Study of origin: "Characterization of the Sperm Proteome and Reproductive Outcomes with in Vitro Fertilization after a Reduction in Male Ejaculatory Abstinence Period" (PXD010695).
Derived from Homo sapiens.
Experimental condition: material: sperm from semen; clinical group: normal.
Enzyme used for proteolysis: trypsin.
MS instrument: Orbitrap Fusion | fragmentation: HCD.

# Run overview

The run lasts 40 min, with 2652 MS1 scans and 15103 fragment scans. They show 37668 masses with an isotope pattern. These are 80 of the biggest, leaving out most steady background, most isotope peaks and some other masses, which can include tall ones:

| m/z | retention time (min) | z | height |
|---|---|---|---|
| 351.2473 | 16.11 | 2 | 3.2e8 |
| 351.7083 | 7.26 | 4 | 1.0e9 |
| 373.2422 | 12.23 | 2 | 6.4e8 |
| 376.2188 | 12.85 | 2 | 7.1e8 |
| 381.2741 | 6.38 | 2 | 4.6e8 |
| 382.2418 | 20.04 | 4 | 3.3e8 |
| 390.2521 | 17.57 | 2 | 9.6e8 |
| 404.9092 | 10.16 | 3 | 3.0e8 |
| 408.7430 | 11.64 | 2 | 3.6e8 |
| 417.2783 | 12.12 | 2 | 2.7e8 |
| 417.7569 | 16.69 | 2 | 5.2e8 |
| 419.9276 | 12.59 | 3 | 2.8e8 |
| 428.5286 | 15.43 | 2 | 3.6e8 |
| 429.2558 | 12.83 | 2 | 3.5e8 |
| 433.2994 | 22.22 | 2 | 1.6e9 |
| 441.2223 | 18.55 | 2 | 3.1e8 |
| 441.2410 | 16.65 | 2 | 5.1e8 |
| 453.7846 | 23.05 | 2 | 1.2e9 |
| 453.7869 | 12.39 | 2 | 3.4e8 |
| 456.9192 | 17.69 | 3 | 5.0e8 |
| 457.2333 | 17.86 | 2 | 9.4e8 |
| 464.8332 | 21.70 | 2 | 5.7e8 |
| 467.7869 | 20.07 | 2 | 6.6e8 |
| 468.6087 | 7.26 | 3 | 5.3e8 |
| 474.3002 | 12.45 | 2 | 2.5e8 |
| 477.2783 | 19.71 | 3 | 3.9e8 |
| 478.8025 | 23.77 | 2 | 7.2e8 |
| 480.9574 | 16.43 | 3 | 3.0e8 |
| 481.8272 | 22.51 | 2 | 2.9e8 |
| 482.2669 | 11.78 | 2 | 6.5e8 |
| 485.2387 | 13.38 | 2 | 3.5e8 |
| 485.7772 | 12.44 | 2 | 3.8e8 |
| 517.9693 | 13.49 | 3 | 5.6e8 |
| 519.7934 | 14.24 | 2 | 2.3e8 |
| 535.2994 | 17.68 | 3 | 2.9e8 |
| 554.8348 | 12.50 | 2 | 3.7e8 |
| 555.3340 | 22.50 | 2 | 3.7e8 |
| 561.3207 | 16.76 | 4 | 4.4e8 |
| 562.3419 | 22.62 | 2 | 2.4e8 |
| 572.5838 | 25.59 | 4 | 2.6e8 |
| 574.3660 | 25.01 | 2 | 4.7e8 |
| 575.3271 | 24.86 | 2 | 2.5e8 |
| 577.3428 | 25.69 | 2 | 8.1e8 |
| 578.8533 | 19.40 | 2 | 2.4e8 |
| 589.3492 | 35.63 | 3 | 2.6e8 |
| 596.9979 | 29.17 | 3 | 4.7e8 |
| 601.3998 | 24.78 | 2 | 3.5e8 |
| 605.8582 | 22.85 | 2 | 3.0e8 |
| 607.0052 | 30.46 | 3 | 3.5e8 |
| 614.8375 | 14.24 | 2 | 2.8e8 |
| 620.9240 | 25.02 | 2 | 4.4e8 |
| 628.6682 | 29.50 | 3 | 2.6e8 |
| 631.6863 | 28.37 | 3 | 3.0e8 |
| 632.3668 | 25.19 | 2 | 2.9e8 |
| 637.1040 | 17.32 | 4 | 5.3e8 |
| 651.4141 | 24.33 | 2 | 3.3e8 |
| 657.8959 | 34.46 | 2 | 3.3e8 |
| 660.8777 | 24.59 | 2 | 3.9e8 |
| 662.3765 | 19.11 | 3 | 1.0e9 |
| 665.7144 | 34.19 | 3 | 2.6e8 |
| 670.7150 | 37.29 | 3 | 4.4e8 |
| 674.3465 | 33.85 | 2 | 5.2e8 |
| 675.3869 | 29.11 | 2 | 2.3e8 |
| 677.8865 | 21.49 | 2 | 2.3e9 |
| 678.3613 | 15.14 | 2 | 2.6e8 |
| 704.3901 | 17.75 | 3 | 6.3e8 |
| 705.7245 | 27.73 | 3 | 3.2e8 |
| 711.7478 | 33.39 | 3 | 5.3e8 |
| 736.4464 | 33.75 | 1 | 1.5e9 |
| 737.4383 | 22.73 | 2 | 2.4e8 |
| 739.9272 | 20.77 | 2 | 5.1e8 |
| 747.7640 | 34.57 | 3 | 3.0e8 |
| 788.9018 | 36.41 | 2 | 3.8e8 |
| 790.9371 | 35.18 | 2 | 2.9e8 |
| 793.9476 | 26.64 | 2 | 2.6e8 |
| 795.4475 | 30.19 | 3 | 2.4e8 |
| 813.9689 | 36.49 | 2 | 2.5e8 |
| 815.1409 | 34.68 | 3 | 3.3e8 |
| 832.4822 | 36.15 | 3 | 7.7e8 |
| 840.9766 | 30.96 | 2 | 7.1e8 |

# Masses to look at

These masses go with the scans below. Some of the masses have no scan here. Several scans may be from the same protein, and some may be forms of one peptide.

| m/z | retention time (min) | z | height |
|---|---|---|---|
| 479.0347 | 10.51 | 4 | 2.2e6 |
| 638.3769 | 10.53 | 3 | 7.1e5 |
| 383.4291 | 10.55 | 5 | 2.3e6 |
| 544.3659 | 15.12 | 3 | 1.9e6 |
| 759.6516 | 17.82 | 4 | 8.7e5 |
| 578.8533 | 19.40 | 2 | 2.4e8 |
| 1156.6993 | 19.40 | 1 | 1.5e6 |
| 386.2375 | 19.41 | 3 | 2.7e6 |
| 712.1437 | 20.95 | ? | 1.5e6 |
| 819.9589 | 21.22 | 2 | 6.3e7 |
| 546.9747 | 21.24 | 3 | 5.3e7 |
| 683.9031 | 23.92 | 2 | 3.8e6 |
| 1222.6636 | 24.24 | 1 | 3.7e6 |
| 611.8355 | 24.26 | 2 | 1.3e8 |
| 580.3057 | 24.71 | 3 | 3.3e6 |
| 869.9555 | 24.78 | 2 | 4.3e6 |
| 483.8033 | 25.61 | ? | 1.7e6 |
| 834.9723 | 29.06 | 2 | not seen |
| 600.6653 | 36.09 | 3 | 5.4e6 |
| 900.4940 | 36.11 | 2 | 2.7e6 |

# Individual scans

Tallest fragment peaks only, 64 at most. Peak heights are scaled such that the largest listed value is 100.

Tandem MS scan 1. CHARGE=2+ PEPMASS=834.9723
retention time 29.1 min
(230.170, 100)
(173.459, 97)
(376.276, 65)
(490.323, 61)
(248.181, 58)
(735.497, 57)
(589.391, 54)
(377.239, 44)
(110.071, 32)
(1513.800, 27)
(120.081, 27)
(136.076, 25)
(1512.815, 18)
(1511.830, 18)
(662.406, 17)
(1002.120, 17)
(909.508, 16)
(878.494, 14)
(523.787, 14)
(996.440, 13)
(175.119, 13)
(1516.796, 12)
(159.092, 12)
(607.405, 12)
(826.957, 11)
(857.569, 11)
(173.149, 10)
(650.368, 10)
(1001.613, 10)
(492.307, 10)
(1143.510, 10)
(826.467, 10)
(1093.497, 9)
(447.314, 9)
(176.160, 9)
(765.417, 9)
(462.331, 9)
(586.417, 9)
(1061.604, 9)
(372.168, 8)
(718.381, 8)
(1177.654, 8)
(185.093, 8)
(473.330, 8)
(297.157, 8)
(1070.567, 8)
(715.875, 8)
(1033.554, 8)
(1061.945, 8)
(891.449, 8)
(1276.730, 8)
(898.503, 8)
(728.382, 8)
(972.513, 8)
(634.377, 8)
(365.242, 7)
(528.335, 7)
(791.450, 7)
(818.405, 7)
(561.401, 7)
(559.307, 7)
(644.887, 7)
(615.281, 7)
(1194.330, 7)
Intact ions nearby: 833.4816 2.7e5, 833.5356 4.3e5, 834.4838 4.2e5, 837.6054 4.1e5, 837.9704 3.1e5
Peaks accounted for: 376.276 y1 | 447.314 y2 | 662.406 y4 | 791.450 y5 | 1177.654 y8 | 1276.730 y9 | 492.307 b2 | 765.417 b4 | 878.494 b5 | 365.242 a1 | 826.467 precursor-17(2+) | 136.076 Y immonium | 159.092 W immonium | 230.170 cleaved tag
Best hit: [TMT6plex]-YVSWIENTAK[TMT6plex]
Assignment confidence: near certain, 99%
Not ruled out: nothing close
Source protein: Probable inactive serine protease 37 (PRSS37, A4D1T9)

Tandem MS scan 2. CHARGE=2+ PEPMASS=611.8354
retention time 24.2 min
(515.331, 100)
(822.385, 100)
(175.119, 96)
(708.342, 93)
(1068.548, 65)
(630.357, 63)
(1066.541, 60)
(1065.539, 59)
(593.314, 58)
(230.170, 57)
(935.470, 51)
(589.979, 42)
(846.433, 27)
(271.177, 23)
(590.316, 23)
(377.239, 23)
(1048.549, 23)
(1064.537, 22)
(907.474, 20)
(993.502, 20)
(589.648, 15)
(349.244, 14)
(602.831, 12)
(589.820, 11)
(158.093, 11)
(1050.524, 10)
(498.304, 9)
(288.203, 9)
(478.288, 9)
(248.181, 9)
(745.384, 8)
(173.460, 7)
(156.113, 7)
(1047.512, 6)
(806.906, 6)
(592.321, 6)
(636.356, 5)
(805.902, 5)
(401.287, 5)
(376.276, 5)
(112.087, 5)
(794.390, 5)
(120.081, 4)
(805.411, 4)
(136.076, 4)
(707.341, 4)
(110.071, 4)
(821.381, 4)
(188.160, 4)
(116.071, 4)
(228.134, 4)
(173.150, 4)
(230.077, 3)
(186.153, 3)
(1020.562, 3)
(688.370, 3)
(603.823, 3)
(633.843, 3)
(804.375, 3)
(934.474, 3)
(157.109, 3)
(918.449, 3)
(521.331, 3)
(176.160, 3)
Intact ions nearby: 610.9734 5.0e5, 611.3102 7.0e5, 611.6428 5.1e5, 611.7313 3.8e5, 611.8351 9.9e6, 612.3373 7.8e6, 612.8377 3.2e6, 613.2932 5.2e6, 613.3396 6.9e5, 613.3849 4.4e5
Peaks accounted for: 175.119 y1 | 288.203 y2 | 401.287 y3 | 515.331 y4 | 630.357 y5 | 745.384 y6 | 846.433 y7 | 377.239 b1 | 478.288 b2 | 593.314 b3 | 708.342 b4 | 822.385 b5 | 935.470 b6 | 1048.549 b7 | 157.109 y1-18 | 158.093 y1-17 | 271.177 y2-17 | 498.304 y4-17 | 804.375 b5-18 | 918.449 b6-17 | 349.244 a1 | 794.390 a5 | 907.474 a6 | 1020.562 a7 | 602.831 precursor-18(2+) | 228.134 internal NI | 230.077 internal DN | 112.087 R-17 immonium | 120.081 F immonium | 230.170 cleaved tag
Best hit: [TMT6plex]-FTDDNILR
Assignment confidence: near certain, 99%
Not ruled out: nothing close
Source protein: Tektin-3 (TEKT3, Q9BXF9)

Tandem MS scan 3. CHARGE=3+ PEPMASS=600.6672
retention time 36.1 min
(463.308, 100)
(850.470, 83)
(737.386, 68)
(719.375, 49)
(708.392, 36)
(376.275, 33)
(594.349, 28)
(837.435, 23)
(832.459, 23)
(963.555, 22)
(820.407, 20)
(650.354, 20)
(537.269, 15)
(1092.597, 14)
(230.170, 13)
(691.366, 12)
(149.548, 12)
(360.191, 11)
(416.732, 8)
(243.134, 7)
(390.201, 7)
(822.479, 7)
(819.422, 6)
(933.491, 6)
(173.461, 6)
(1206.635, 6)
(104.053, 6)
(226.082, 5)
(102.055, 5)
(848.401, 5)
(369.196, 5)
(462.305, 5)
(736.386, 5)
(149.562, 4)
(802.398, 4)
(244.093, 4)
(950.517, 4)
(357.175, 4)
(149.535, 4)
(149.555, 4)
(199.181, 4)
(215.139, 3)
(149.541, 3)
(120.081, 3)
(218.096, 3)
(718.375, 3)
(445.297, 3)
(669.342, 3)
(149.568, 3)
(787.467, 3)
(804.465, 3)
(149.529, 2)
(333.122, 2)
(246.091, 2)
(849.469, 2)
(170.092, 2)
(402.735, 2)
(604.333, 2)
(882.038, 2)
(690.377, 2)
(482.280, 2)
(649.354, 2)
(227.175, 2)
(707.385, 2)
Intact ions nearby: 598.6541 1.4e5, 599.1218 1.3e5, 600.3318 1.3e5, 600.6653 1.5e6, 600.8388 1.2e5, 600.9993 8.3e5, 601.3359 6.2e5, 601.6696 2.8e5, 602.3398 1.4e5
Peaks accounted for: 376.275 y1 | 463.308 y2 | 594.349 y3 | 708.392 y4 | 837.435 y5 | 950.517 y6 | 390.201 b1 | 537.269 b2 | 650.354 b3 | 737.386 b4 | 850.470 b5 | 963.555 b6 | 1092.597 b7 | 1206.635 b8 | 445.297 y2-18 | 690.377 y4-18 | 691.366 y4-17 | 819.422 y5-18 | 820.407 y5-17 | 933.491 y6-17 | 719.375 b4-18 | 832.459 b5-18 | 822.479 a5 | 199.181 internal LL-28 | 215.139 internal LE-28 | 218.096 internal NM-28 | 226.082 internal EN-18 | 227.175 internal LL | 243.134 internal LE | 244.093 internal EN | 246.091 internal NM | 333.122 internal NMS | 357.175 internal LEN | 102.055 E immonium | 104.053 M immonium | 120.081 F immonium | 230.170 cleaved tag
Best hit: [TMT6plex]-C[Carbamidomethyl]FLSLLENMSK[TMT6plex]
Assignment confidence: near certain, 99%
Not ruled out: nothing close
Source protein: Intraflagellar transport protein 70B (IFT70B, Q8N4P2) (or a close relative)

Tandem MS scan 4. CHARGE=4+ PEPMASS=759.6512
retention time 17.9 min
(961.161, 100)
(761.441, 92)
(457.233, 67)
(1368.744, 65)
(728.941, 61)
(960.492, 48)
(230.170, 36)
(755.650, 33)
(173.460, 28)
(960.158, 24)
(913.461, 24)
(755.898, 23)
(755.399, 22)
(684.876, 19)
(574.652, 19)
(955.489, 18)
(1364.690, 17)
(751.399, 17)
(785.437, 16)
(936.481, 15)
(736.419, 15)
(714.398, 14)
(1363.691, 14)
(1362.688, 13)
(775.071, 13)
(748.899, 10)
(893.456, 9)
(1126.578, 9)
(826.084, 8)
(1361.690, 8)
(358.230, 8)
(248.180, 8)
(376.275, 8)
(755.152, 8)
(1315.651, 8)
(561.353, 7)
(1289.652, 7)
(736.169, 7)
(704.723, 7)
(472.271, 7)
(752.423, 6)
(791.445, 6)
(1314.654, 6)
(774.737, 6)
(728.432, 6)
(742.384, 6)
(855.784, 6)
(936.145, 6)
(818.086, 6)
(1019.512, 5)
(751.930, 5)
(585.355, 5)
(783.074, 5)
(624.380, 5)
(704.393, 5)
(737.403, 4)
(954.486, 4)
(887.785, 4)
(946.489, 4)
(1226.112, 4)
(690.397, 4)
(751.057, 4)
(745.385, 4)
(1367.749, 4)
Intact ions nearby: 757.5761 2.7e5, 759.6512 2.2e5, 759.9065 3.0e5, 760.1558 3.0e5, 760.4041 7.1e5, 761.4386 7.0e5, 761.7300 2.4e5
Peaks accounted for: 376.275 y1 | 561.353 y3 | 690.397 y4 | 791.445 y5 | 574.652 y10(3+) | 751.057 y15(3+) | 774.737 y16(3+) | 1226.112 y17(2+) | 893.456 y19(3+) | 358.230 b1 | 472.271 b2 | 585.355 b3 | 714.398 b4 | 785.437 b5 | 1314.654 b10 | 1019.512 y13-17(2+) | 755.152 precursor-18(4+) | 755.399 precursor-17(4+) | 230.170 cleaved tag | 755.650 precursor-17(4+) 13C | 755.898 precursor-17(4+) 13C2 | 775.071 y16(3+) 13C | 1315.651 b10 13C
Best hit: [TMT6plex]-QNLEAPVMSDREC[Carbamidomethyl]QK[TMT6plex]TEQGK[TMT6plex]
Assignment confidence: near certain, 99%
Not ruled out: nothing close
Source protein: Probable inactive serine protease 37 (PRSS37, A4D1T9)

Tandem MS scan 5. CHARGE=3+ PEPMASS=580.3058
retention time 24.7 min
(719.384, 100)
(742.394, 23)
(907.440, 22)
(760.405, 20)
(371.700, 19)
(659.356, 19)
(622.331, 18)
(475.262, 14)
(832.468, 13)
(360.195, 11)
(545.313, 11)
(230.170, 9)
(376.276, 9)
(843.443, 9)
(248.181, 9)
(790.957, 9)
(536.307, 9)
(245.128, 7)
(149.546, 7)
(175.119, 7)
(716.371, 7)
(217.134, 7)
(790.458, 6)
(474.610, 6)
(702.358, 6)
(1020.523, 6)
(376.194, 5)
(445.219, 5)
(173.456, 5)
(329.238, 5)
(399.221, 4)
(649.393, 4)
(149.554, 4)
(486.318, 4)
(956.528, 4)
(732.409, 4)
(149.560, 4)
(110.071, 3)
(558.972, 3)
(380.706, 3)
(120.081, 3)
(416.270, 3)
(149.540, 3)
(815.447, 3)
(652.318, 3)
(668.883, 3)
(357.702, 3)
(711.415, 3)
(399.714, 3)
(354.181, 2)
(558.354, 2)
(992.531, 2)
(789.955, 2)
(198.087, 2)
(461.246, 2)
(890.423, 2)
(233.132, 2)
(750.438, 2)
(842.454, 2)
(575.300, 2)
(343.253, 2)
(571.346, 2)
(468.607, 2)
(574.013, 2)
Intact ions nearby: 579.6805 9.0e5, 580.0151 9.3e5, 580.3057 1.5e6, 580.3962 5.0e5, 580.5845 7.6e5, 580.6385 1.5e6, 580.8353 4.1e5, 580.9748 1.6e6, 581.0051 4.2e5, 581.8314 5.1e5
Peaks accounted for: 175.119 y1 | 376.194 y3 | 475.262 y4 | 622.331 y5 | 719.384 y6 | 360.195 y6(2+) | 832.468 y7 | 329.238 b1 | 416.270 b2 | 545.313 b3 | 659.356 b4 | 760.405 b5 | 907.440 b6 | 1020.523 b7 | 702.358 y6-17 | 815.447 y7-17 | 742.394 b5-18 | 843.443 b6-64 | 956.528 b7-64 | 732.409 a5 | 992.531 a7 | 558.972 precursor-64(3+) | 217.134 internal PF-28 | 245.128 internal PF | 120.081 F immonium | 230.170 cleaved tag
Best hit: [TMT6plex]-VSENTM[Oxidation]LPFVSNR
Assignment confidence: near certain, 99%
Not ruled out: nothing close
Source protein: Tektin-3 (TEKT3, Q9BXF9)

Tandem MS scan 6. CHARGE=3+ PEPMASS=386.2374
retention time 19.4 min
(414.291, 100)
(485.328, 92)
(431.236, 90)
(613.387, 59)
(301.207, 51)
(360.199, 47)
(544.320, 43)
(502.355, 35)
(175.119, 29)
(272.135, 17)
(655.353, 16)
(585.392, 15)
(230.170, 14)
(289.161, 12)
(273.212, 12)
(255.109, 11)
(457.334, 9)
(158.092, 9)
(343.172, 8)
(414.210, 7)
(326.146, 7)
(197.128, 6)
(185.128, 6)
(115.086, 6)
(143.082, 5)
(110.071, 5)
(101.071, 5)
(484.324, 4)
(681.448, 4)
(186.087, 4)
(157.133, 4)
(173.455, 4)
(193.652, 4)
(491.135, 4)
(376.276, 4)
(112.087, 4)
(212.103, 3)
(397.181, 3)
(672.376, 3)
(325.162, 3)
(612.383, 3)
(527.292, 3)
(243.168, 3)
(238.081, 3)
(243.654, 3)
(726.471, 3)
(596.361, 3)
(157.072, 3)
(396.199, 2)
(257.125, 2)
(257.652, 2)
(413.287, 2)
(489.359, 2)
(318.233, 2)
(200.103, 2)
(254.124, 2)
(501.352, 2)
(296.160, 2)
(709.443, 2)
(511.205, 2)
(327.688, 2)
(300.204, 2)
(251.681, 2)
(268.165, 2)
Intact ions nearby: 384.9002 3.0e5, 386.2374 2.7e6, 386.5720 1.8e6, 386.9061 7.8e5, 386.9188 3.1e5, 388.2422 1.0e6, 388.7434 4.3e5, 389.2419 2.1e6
Peaks accounted for: 175.119 y1 | 289.161 y2 | 360.199 y3 | 431.236 y4 | 544.320 y5 | 672.376 y6 | 301.207 b1 | 414.291 b2 | 485.328 b3 | 613.387 b4 | 726.471 b5 | 158.092 y1-17 | 272.135 y2-17 | 343.172 y3-17 | 414.210 y4-17 | 527.292 y5-17 | 655.353 y6-17 | 596.361 b4-17 | 709.443 b5-17 | 273.212 a1 | 457.334 a3 | 585.392 a4 | 115.086 internal AA-28 | 143.082 internal AA | 157.133 internal IA-28 | 185.128 internal IA | 186.087 internal AN | 200.103 internal AQ | 257.125 internal AAN | 101.071 Q immonium | 112.087 R-17 immonium | 230.170 cleaved tag
Best hit: [TMT6plex]-AIAQLAANR
Assignment confidence: near certain, 99%
Not ruled out: nothing close
Source protein: Tektin-3 (TEKT3, Q9BXF9)

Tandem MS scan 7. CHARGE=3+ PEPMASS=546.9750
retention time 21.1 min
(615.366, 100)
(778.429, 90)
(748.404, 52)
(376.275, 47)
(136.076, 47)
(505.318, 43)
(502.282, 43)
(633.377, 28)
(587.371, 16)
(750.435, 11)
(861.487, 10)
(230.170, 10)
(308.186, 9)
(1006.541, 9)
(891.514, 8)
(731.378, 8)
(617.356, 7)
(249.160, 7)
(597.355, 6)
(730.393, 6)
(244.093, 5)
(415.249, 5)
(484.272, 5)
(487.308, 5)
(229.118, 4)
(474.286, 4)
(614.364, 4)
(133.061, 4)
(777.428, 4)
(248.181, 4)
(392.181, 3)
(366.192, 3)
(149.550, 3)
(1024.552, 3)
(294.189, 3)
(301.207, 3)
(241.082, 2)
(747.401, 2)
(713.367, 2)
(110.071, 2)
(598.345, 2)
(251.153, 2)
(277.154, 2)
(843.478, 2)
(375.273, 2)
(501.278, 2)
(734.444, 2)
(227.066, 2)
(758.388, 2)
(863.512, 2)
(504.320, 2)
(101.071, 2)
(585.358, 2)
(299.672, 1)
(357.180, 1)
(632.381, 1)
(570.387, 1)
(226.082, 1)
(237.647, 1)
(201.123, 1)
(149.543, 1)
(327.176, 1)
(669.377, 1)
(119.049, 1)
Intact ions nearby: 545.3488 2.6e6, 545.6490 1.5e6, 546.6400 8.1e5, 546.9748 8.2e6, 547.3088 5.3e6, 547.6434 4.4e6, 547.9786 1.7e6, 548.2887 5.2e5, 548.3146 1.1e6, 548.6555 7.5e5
Peaks accounted for: 376.275 y1 | 505.318 y2 | 633.377 y3 | 748.404 y4 | 861.487 y5 | 1024.552 y6 | 301.207 b1 | 415.249 b2 | 502.282 b3 | 615.366 b4 | 778.429 b5 | 891.514 b6 | 1006.541 b7 | 487.308 y2-18 | 308.186 y3-18(2+) | 730.393 y4-18 | 731.378 y4-17 | 366.192 y4-17(2+) | 843.478 y5-18 | 484.272 b3-18 | 597.355 b4-18 | 598.345 b4-17 | 474.286 a3 | 587.371 a4 | 750.435 a5 | 201.123 internal SL | 229.118 internal ID | 244.093 internal DQ | 249.160 internal LY-28 | 277.154 internal LY | 392.181 internal YID | 101.071 Q immonium | 136.076 Y immonium | 230.170 cleaved tag
Best hit: [TMT6plex]-ANSLYIDQEK[TMT6plex]
Assignment confidence: near certain, 99%
Not ruled out: nothing close
Source protein: Tektin-3 (TEKT3, Q9BXF9)

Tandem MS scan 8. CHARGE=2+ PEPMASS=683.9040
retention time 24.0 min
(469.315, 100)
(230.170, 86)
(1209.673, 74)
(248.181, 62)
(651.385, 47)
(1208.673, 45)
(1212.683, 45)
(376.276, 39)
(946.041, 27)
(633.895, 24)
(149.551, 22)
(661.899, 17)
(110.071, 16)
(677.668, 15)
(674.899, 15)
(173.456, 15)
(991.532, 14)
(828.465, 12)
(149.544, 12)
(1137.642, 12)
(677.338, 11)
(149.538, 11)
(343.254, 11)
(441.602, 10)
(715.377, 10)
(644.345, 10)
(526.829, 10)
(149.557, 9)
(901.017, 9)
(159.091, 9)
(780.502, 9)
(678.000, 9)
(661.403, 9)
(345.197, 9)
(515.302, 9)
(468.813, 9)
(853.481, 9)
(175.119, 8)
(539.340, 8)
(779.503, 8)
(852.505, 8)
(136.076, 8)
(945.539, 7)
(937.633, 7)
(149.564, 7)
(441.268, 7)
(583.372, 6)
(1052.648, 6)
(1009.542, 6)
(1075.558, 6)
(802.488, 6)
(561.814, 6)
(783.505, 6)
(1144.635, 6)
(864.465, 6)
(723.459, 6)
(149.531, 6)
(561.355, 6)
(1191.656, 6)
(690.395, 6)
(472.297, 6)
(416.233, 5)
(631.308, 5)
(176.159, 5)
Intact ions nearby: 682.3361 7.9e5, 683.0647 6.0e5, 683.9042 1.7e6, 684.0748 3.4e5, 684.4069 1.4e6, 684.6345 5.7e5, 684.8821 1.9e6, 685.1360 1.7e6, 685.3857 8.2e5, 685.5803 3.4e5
Peaks accounted for: 376.276 y1 | 539.340 y2 | 723.459 y4 | 852.505 y5 | 345.197 b1 | 416.233 b2 | 515.302 b3 | 644.345 b4 | 715.377 b5 | 828.465 b6 | 991.532 b7 | 674.899 precursor-18(2+) | 136.076 Y immonium | 230.170 cleaved tag
Best hit: [TMT6plex]-DAVEALYK[TMT6plex]
Assignment confidence: very likely, 90%
Not ruled out: nothing close
Source protein: Carboxypeptidase A5 (CPA5, Q8WXQ8)

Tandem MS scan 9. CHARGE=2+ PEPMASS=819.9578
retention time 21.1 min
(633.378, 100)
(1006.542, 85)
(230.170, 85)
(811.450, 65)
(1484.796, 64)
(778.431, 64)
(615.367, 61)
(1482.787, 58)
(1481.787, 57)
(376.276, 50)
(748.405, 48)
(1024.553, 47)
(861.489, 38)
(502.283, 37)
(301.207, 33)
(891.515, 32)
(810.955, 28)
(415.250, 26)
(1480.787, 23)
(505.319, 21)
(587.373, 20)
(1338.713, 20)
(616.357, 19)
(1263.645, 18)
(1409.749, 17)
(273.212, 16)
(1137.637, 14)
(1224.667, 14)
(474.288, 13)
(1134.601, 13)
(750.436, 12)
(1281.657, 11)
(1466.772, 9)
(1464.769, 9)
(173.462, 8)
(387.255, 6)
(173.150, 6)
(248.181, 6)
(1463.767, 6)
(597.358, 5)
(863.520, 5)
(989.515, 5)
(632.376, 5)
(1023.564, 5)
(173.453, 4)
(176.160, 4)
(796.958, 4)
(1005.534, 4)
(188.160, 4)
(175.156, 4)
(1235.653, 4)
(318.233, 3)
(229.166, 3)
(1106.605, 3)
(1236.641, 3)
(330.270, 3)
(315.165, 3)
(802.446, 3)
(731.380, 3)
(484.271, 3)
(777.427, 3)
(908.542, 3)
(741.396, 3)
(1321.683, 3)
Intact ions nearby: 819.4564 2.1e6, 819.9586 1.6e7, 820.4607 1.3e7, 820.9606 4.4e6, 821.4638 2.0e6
The same neutral mass as scan 7, in a different charge state and at about the same time. Shared peaks include that scan's b6, b7, y1, y2, y3, y4, y5 and y6.
Peaks accounted for: 376.276 y1 | 505.319 y2 | 633.378 y3 | 748.405 y4 | 861.489 y5 | 1024.553 y6 | 1137.637 y7 | 1224.667 y8 | 1338.713 y9 | 301.207 b1 | 415.250 b2 | 502.283 b3 | 615.367 b4 | 778.431 b5 | 891.515 b6 | 1006.542 b7 | 1134.601 b8 | 1263.645 b9 | 616.357 y3-17 | 731.380 y4-17 | 1321.683 y9-17 | 484.271 b3-18 | 597.358 b4-18 | 989.515 b7-17 | 273.212 a1 | 387.255 a2 | 474.288 a3 | 587.373 a4 | 750.436 a5 | 863.520 a6 | 1106.605 a8 | 1235.653 a9 | 810.955 precursor-18(2+) | 811.450 precursor-17(2+) | 315.165 internal NSL | 230.170 cleaved tag
Best hit: [TMT6plex]-ANSLYIDQEK[TMT6plex]
Assignment confidence: near certain, 99%
Not ruled out: nothing close
Source protein: Tektin-3 (TEKT3, Q9BXF9)

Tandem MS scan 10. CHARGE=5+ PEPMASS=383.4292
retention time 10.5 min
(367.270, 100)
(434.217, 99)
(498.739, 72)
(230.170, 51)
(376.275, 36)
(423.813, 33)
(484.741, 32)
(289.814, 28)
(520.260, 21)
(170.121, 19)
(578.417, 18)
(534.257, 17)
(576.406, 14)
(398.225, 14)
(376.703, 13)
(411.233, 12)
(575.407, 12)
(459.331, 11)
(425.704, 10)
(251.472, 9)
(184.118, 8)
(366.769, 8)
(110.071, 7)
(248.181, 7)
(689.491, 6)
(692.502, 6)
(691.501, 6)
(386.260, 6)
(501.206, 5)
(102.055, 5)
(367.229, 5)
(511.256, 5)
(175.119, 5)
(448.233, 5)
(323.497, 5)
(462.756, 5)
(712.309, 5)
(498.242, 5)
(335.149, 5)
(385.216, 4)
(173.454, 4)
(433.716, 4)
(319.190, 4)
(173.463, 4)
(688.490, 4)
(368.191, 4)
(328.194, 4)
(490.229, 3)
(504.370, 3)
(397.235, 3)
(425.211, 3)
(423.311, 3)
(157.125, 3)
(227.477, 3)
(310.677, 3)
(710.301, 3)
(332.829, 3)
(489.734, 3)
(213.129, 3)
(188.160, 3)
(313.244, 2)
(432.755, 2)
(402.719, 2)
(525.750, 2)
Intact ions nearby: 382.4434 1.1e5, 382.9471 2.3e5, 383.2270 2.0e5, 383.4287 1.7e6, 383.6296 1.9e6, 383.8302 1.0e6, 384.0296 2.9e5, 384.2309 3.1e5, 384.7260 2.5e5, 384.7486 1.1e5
Peaks accounted for: 376.275 y1 | 367.270 y2(2+) | 423.813 y3(2+) | 459.331 y4(2+) | 367.229 b1 | 184.118 b1(2+) | 319.190 b3(2+) | 213.129 b3(3+) | 376.703 b4(2+) | 251.472 b4(3+) | 434.217 b5(2+) | 289.814 b5(3+) | 498.739 b6(2+) | 332.829 b6(3+) | 534.257 b7(2+) | 310.677 b3-17(2+) | 368.191 b4-17(2+) | 425.211 b5-18(2+) | 425.704 b5-17(2+) | 489.734 b6-18(2+) | 490.229 b6-17(2+) | 501.206 internal NRDD | 102.055 E immonium | 110.071 H immonium | 230.170 cleaved tag
Best hit: [TMT6plex]-HNRDDEAIK[TMT6plex]K[TMT6plex]
Assignment confidence: near certain, 99%
Not ruled out: nothing close
Source protein: Intraflagellar transport protein 70B (IFT70B, Q8N4P2) (or a close relative)

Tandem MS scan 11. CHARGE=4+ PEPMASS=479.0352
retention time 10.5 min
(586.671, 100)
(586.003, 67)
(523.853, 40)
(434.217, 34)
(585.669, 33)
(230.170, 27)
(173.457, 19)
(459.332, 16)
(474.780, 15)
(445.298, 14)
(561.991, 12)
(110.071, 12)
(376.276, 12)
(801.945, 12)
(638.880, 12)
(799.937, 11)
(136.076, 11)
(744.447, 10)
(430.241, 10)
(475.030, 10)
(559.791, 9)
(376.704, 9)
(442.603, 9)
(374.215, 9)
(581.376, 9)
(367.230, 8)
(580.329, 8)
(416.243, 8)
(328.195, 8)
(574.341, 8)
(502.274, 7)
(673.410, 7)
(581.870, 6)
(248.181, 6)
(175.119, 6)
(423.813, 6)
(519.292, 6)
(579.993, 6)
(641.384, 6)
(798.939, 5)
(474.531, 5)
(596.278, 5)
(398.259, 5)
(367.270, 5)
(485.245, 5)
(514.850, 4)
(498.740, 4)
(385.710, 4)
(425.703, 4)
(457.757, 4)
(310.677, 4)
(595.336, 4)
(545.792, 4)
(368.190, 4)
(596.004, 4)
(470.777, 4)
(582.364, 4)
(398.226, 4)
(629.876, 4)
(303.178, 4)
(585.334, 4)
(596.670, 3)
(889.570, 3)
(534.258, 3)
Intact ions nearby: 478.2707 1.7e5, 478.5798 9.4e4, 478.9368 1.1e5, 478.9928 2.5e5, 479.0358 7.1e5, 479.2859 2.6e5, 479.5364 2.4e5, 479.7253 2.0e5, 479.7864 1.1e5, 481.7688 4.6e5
The same neutral mass as scan 10, at another charge and at about the same time. The peaks in common include scan 10's b4(2+), b5(2+), b6(2+), b7(2+), y1, y2(2+), y3(2+) and y4(2+).
Peaks accounted for: 376.276 y1 | 367.270 y2(2+) | 423.813 y3(2+) | 459.332 y4(2+) | 523.853 y5(2+) | 638.880 y7(2+) | 367.230 b1 | 376.704 b4(2+) | 434.217 b5(2+) | 498.740 b6(2+) | 534.258 b7(2+) | 514.850 y5-18(2+) | 629.876 y7-18(2+) | 310.677 b3-17(2+) | 368.190 b4-17(2+) | 425.703 b5-17(2+) | 474.531 precursor-18(4+) | 474.780 precursor-17(4+) | 110.071 H immonium | 230.170 cleaved tag | 475.030 precursor-17(4+) 13C
Best hit: [TMT6plex]-HNRDDEAIK[TMT6plex]K[TMT6plex]
Assignment confidence: near certain, 99%
Not ruled out: nothing close
Source protein: Intraflagellar transport protein 70B (IFT70B, Q8N4P2) (or a close relative)

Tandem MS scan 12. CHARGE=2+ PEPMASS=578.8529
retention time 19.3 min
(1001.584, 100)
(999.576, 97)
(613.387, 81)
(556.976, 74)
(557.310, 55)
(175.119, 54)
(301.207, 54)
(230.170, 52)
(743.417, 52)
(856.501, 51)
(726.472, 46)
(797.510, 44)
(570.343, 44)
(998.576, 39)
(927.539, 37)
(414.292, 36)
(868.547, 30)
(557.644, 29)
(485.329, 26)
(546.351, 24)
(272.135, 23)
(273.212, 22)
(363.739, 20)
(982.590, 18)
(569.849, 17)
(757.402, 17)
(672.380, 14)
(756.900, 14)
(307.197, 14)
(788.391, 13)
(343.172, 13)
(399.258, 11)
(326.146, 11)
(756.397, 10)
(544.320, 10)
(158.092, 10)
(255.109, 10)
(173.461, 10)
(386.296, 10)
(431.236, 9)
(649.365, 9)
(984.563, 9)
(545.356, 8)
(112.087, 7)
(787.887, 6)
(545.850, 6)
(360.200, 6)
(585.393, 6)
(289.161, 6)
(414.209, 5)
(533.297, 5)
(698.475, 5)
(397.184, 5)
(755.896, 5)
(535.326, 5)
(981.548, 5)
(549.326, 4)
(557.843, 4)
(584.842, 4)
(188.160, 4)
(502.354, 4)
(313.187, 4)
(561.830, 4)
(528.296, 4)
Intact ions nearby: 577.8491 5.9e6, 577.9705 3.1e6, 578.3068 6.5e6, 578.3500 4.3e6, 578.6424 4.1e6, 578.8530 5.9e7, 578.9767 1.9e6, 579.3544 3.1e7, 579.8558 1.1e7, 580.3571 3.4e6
The same neutral mass as scan 6, at another charge and at about the same time. The peaks in common include scan 6's b4, b5, y1, y2, y3, y4, y5 and y6.
Peaks accounted for: 175.119 y1 | 289.161 y2 | 360.200 y3 | 431.236 y4 | 544.320 y5 | 672.380 y6 | 743.417 y7 | 856.501 y8 | 301.207 b1 | 414.292 b2 | 485.329 b3 | 613.387 b4 | 726.472 b5 | 797.510 b6 | 868.547 b7 | 982.590 b8 | 158.092 y1-17 | 272.135 y2-17 | 343.172 y3-17 | 414.209 y4-17 | 273.212 a1 | 386.296 a2 | 585.393 a4 | 698.475 a5 | 569.849 precursor-18(2+) | 570.343 precursor-17(2+) | 313.187 internal IAQ | 112.087 R-17 immonium | 230.170 cleaved tag
Best hit: [TMT6plex]-AIAQLAANR
Assignment confidence: near certain, 99%
Not ruled out: nothing close
Source protein: Tektin-3 (TEKT3, Q9BXF9)

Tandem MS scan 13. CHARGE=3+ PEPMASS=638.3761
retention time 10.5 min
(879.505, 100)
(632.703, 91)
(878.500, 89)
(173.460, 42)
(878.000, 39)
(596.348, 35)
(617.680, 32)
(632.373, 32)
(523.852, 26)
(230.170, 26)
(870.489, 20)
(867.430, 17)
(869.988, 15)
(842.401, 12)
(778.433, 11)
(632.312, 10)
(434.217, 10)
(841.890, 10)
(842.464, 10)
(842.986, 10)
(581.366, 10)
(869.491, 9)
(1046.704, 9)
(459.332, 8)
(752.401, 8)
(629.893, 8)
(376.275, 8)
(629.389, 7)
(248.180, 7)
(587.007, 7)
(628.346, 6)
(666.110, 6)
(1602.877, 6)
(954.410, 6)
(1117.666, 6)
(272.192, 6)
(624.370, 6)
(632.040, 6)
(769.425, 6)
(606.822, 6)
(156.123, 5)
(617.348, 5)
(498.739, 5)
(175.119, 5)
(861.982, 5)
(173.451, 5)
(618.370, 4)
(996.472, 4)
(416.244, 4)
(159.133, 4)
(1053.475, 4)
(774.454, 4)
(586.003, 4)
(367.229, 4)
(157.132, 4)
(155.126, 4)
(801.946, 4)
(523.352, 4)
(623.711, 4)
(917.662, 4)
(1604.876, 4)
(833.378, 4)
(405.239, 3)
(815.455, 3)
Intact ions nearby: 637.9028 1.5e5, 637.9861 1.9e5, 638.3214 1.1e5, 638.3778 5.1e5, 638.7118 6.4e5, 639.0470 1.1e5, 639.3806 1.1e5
Same neutral mass as scan 10, in a different charge state and at about the same time. Recurring here: that scan's b1, b5(2+), b6(2+), y1 and y4(2+).
Peaks accounted for: 376.275 y1 | 917.662 y4 | 459.332 y4(2+) | 1046.704 y5 | 523.852 y5(2+) | 581.366 y6(2+) | 367.229 b1 | 752.401 b4 | 867.430 b5 | 434.217 b5(2+) | 996.472 b6 | 498.739 b6(2+) | 769.425 b9(2+) | 632.373 precursor-18(3+) | 632.703 precursor-17(3+) | 230.170 cleaved tag
Best hit: [TMT6plex]-HNRDDEAIK[TMT6plex]K[TMT6plex]
Assignment confidence: near certain, 99%
Not ruled out: nothing close
Source protein: Intraflagellar transport protein 70B (IFT70B, Q8N4P2) (or a close relative)

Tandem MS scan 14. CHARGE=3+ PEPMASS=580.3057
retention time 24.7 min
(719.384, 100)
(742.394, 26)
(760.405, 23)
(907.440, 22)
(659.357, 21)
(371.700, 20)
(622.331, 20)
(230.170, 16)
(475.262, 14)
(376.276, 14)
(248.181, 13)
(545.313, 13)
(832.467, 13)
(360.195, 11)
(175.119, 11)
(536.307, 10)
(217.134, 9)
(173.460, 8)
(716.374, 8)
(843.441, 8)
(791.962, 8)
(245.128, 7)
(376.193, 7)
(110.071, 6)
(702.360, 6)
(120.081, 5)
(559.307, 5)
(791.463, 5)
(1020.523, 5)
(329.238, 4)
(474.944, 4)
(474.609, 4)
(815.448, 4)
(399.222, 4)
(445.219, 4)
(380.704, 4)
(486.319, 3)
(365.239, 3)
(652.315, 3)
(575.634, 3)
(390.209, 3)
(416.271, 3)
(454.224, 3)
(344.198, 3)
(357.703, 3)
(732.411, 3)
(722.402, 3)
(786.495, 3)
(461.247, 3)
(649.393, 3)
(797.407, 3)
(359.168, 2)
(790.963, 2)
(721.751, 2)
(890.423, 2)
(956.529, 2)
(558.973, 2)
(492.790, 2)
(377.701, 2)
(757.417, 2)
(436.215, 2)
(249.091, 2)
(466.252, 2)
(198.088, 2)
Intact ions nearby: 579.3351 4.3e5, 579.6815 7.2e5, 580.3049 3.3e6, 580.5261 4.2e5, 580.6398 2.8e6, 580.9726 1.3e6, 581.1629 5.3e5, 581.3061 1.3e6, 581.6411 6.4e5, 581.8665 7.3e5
Same precursor as scan 5 and at about the same time. Recurring here: scan 5's b7, y1, y3, y4, y5, y6, y6(2+) and y7.
Peaks accounted for: 175.119 y1 | 376.193 y3 | 475.262 y4 | 622.331 y5 | 719.384 y6 | 360.195 y6(2+) | 832.467 y7 | 329.238 b1 | 416.271 b2 | 545.313 b3 | 659.357 b4 | 760.405 b5 | 907.440 b6 | 1020.523 b7 | 359.168 y3-17 | 702.360 y6-17 | 815.448 y7-17 | 742.394 b5-18 | 843.441 b6-64 | 956.529 b7-64 | 732.411 a5 | 558.973 precursor-64(3+) | 217.134 internal PF-28 | 245.128 internal PF | 249.091 internal TM[Oxidation] | 344.198 internal PFV | 120.081 F immonium | 230.170 cleaved tag
Best hit: [TMT6plex]-VSENTM[Oxidation]LPFVSNR
Assignment confidence: near certain, 99%
Not ruled out: nothing close
Source protein: Tektin-3 (TEKT3, Q9BXF9)

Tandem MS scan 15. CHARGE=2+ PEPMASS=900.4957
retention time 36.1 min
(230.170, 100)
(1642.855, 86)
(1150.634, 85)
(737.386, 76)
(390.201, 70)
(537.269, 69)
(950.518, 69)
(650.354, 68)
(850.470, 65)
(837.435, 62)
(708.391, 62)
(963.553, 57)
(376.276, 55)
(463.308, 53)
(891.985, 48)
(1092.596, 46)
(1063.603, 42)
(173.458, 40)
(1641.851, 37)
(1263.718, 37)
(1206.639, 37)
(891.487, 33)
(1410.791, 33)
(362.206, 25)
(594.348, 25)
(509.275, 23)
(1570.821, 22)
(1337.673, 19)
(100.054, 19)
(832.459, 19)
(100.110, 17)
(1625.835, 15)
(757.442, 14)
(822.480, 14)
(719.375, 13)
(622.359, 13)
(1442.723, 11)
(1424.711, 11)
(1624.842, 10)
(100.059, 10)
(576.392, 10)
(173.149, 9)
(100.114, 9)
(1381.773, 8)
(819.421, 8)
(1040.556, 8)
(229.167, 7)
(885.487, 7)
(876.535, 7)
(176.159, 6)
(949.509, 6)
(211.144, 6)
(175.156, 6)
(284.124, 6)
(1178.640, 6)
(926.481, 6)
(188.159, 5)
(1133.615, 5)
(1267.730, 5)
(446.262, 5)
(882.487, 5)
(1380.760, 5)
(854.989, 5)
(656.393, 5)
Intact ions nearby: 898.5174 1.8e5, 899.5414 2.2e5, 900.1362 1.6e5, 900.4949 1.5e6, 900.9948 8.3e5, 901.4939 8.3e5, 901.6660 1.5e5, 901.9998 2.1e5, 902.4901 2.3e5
The same neutral mass as scan 3, in a different charge state and at about the same time. Recurring here: that scan's b7, b8, y1, y2, y3, y4, y5 and y6.
Peaks accounted for: 376.276 y1 | 463.308 y2 | 594.348 y3 | 708.391 y4 | 837.435 y5 | 950.518 y6 | 1063.603 y7 | 1150.634 y8 | 1263.718 y9 | 1410.791 y10 | 390.201 b1 | 537.269 b2 | 650.354 b3 | 737.386 b4 | 850.470 b5 | 963.553 b6 | 1092.596 b7 | 1206.639 b8 | 1337.673 b9 | 1424.711 b10 | 819.421 y5-18 | 1133.615 y8-17 | 719.375 b4-18 | 832.459 b5-18 | 362.206 a1 | 509.275 a2 | 622.359 a3 | 822.480 a5 | 1178.640 a8 | 891.487 precursor-18(2+) | 891.985 precursor-17(2+) | 230.170 cleaved tag
Best hit: [TMT6plex]-C[Carbamidomethyl]FLSLLENMSK[TMT6plex]
Assignment confidence: near certain, 99%
Not ruled out: nothing close
Source protein: Intraflagellar transport protein 70B (IFT70B, Q8N4P2) (or a close relative)

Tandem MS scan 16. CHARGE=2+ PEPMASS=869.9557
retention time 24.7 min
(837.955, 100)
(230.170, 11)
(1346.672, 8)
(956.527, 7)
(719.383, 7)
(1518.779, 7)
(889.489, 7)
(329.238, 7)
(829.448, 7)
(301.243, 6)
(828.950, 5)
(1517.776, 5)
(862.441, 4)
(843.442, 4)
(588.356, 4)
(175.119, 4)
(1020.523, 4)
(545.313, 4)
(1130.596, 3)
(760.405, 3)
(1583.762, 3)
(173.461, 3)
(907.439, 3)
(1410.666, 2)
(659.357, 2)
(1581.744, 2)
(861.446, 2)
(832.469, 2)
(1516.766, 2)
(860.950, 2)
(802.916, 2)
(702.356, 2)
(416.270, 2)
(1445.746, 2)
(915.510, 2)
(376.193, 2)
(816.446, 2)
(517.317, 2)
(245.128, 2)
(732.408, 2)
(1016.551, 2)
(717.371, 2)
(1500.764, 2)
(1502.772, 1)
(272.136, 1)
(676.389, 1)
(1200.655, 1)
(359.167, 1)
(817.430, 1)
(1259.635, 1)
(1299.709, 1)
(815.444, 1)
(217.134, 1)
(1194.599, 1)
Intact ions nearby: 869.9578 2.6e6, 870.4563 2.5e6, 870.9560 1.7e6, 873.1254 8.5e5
The same neutral mass as scan 5, at another charge and at about the same time. The peaks in common include that scan's b4, b5, b6, b7, y1, y3, y6 and y7.
Peaks accounted for: 175.119 y1 | 376.193 y3 | 719.383 y6 | 832.469 y7 | 1194.599 y10 | 1410.666 y12 | 329.238 b1 | 416.270 b2 | 545.313 b3 | 659.357 b4 | 760.405 b5 | 907.439 b6 | 1020.523 b7 | 272.136 y2-17 | 359.167 y3-17 | 702.356 y6-17 | 815.444 y7-17 | 915.510 y8-64 | 1016.551 y9-64 | 1130.596 y10-64 | 1259.635 y11-64 | 1346.672 y12-64 | 843.442 b6-64 | 956.527 b7-64 | 1299.709 b10-64 | 301.243 a1 | 517.317 a3 | 732.408 a5 | 837.955 precursor-64(2+) | 860.950 precursor-18(2+) | 861.446 precursor-17(2+) | 230.170 cleaved tag
Best hit: [TMT6plex]-VSENTM[Oxidation]LPFVSNR
Assignment confidence: near certain, 99%
Not ruled out: nothing close
Source protein: Tektin-3 (TEKT3, Q9BXF9)

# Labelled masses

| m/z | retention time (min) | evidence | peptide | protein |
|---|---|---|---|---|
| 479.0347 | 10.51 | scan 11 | [TMT6plex]-HNRDDEAIK[TMT6plex]K[TMT6plex] | IFT70B (or a close relative) |
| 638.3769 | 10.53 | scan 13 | [TMT6plex]-HNRDDEAIK[TMT6plex]K[TMT6plex] | IFT70B (or a close relative) |
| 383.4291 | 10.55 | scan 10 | [TMT6plex]-HNRDDEAIK[TMT6plex]K[TMT6plex] | IFT70B (or a close relative) |
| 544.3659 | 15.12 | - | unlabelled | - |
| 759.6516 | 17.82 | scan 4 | [TMT6plex]-QNLEAPVMSDREC[Carbamidomethyl]QK[TMT6plex]TEQGK[TMT6plex] | PRSS37 |
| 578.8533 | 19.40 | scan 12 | [TMT6plex]-AIAQLAANR | TEKT3 |
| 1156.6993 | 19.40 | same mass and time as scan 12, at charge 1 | [TMT6plex]-AIAQLAANR | TEKT3 |
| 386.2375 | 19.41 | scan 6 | [TMT6plex]-AIAQLAANR | TEKT3 |
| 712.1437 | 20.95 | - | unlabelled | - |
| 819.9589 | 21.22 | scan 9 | [TMT6plex]-ANSLYIDQEK[TMT6plex] | TEKT3 |
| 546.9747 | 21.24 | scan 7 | [TMT6plex]-ANSLYIDQEK[TMT6plex] | TEKT3 |
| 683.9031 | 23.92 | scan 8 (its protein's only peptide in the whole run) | [TMT6plex]-DAVEALYK[TMT6plex] | CPA5 (rests on one peptide) |
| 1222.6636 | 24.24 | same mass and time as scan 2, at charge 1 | [TMT6plex]-FTDDNILR | TEKT3 |
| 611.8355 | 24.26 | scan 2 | [TMT6plex]-FTDDNILR | TEKT3 |
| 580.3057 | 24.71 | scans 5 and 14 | [TMT6plex]-VSENTM[Oxidation]LPFVSNR | TEKT3 |
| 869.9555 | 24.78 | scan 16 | [TMT6plex]-VSENTM[Oxidation]LPFVSNR | TEKT3 |
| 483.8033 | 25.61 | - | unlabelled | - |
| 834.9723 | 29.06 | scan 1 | [TMT6plex]-YVSWIENTAK[TMT6plex] | PRSS37 |
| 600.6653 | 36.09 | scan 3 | [TMT6plex]-C[Carbamidomethyl]FLSLLENMSK[TMT6plex] | IFT70B (or a close relative) |
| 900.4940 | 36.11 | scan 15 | [TMT6plex]-C[Carbamidomethyl]FLSLLENMSK[TMT6plex] | IFT70B (or a close relative) |

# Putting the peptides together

- Scans 1 and 4: 2 peptides of Probable inactive serine protease 37 (PRSS37, A4D1T9). These scans cover residues 151-170 and 224-233 of its 235 residues.
- Scans 2, 5, 6, 7, 9, 12, 14 and 16: 4 peptides of Tektin-3 (TEKT3, Q9BXF9). These scans cover residues 75-87, 240-248, 303-310 and 463-472 of its 490 residues.
- Scans 3, 10, 11, 13 and 15: 2 peptides of Intraflagellar transport protein 70B (IFT70B, Q8N4P2). These scans cover residues 402-411 and 589-599 of its 665 residues. Each could also come from a close relative.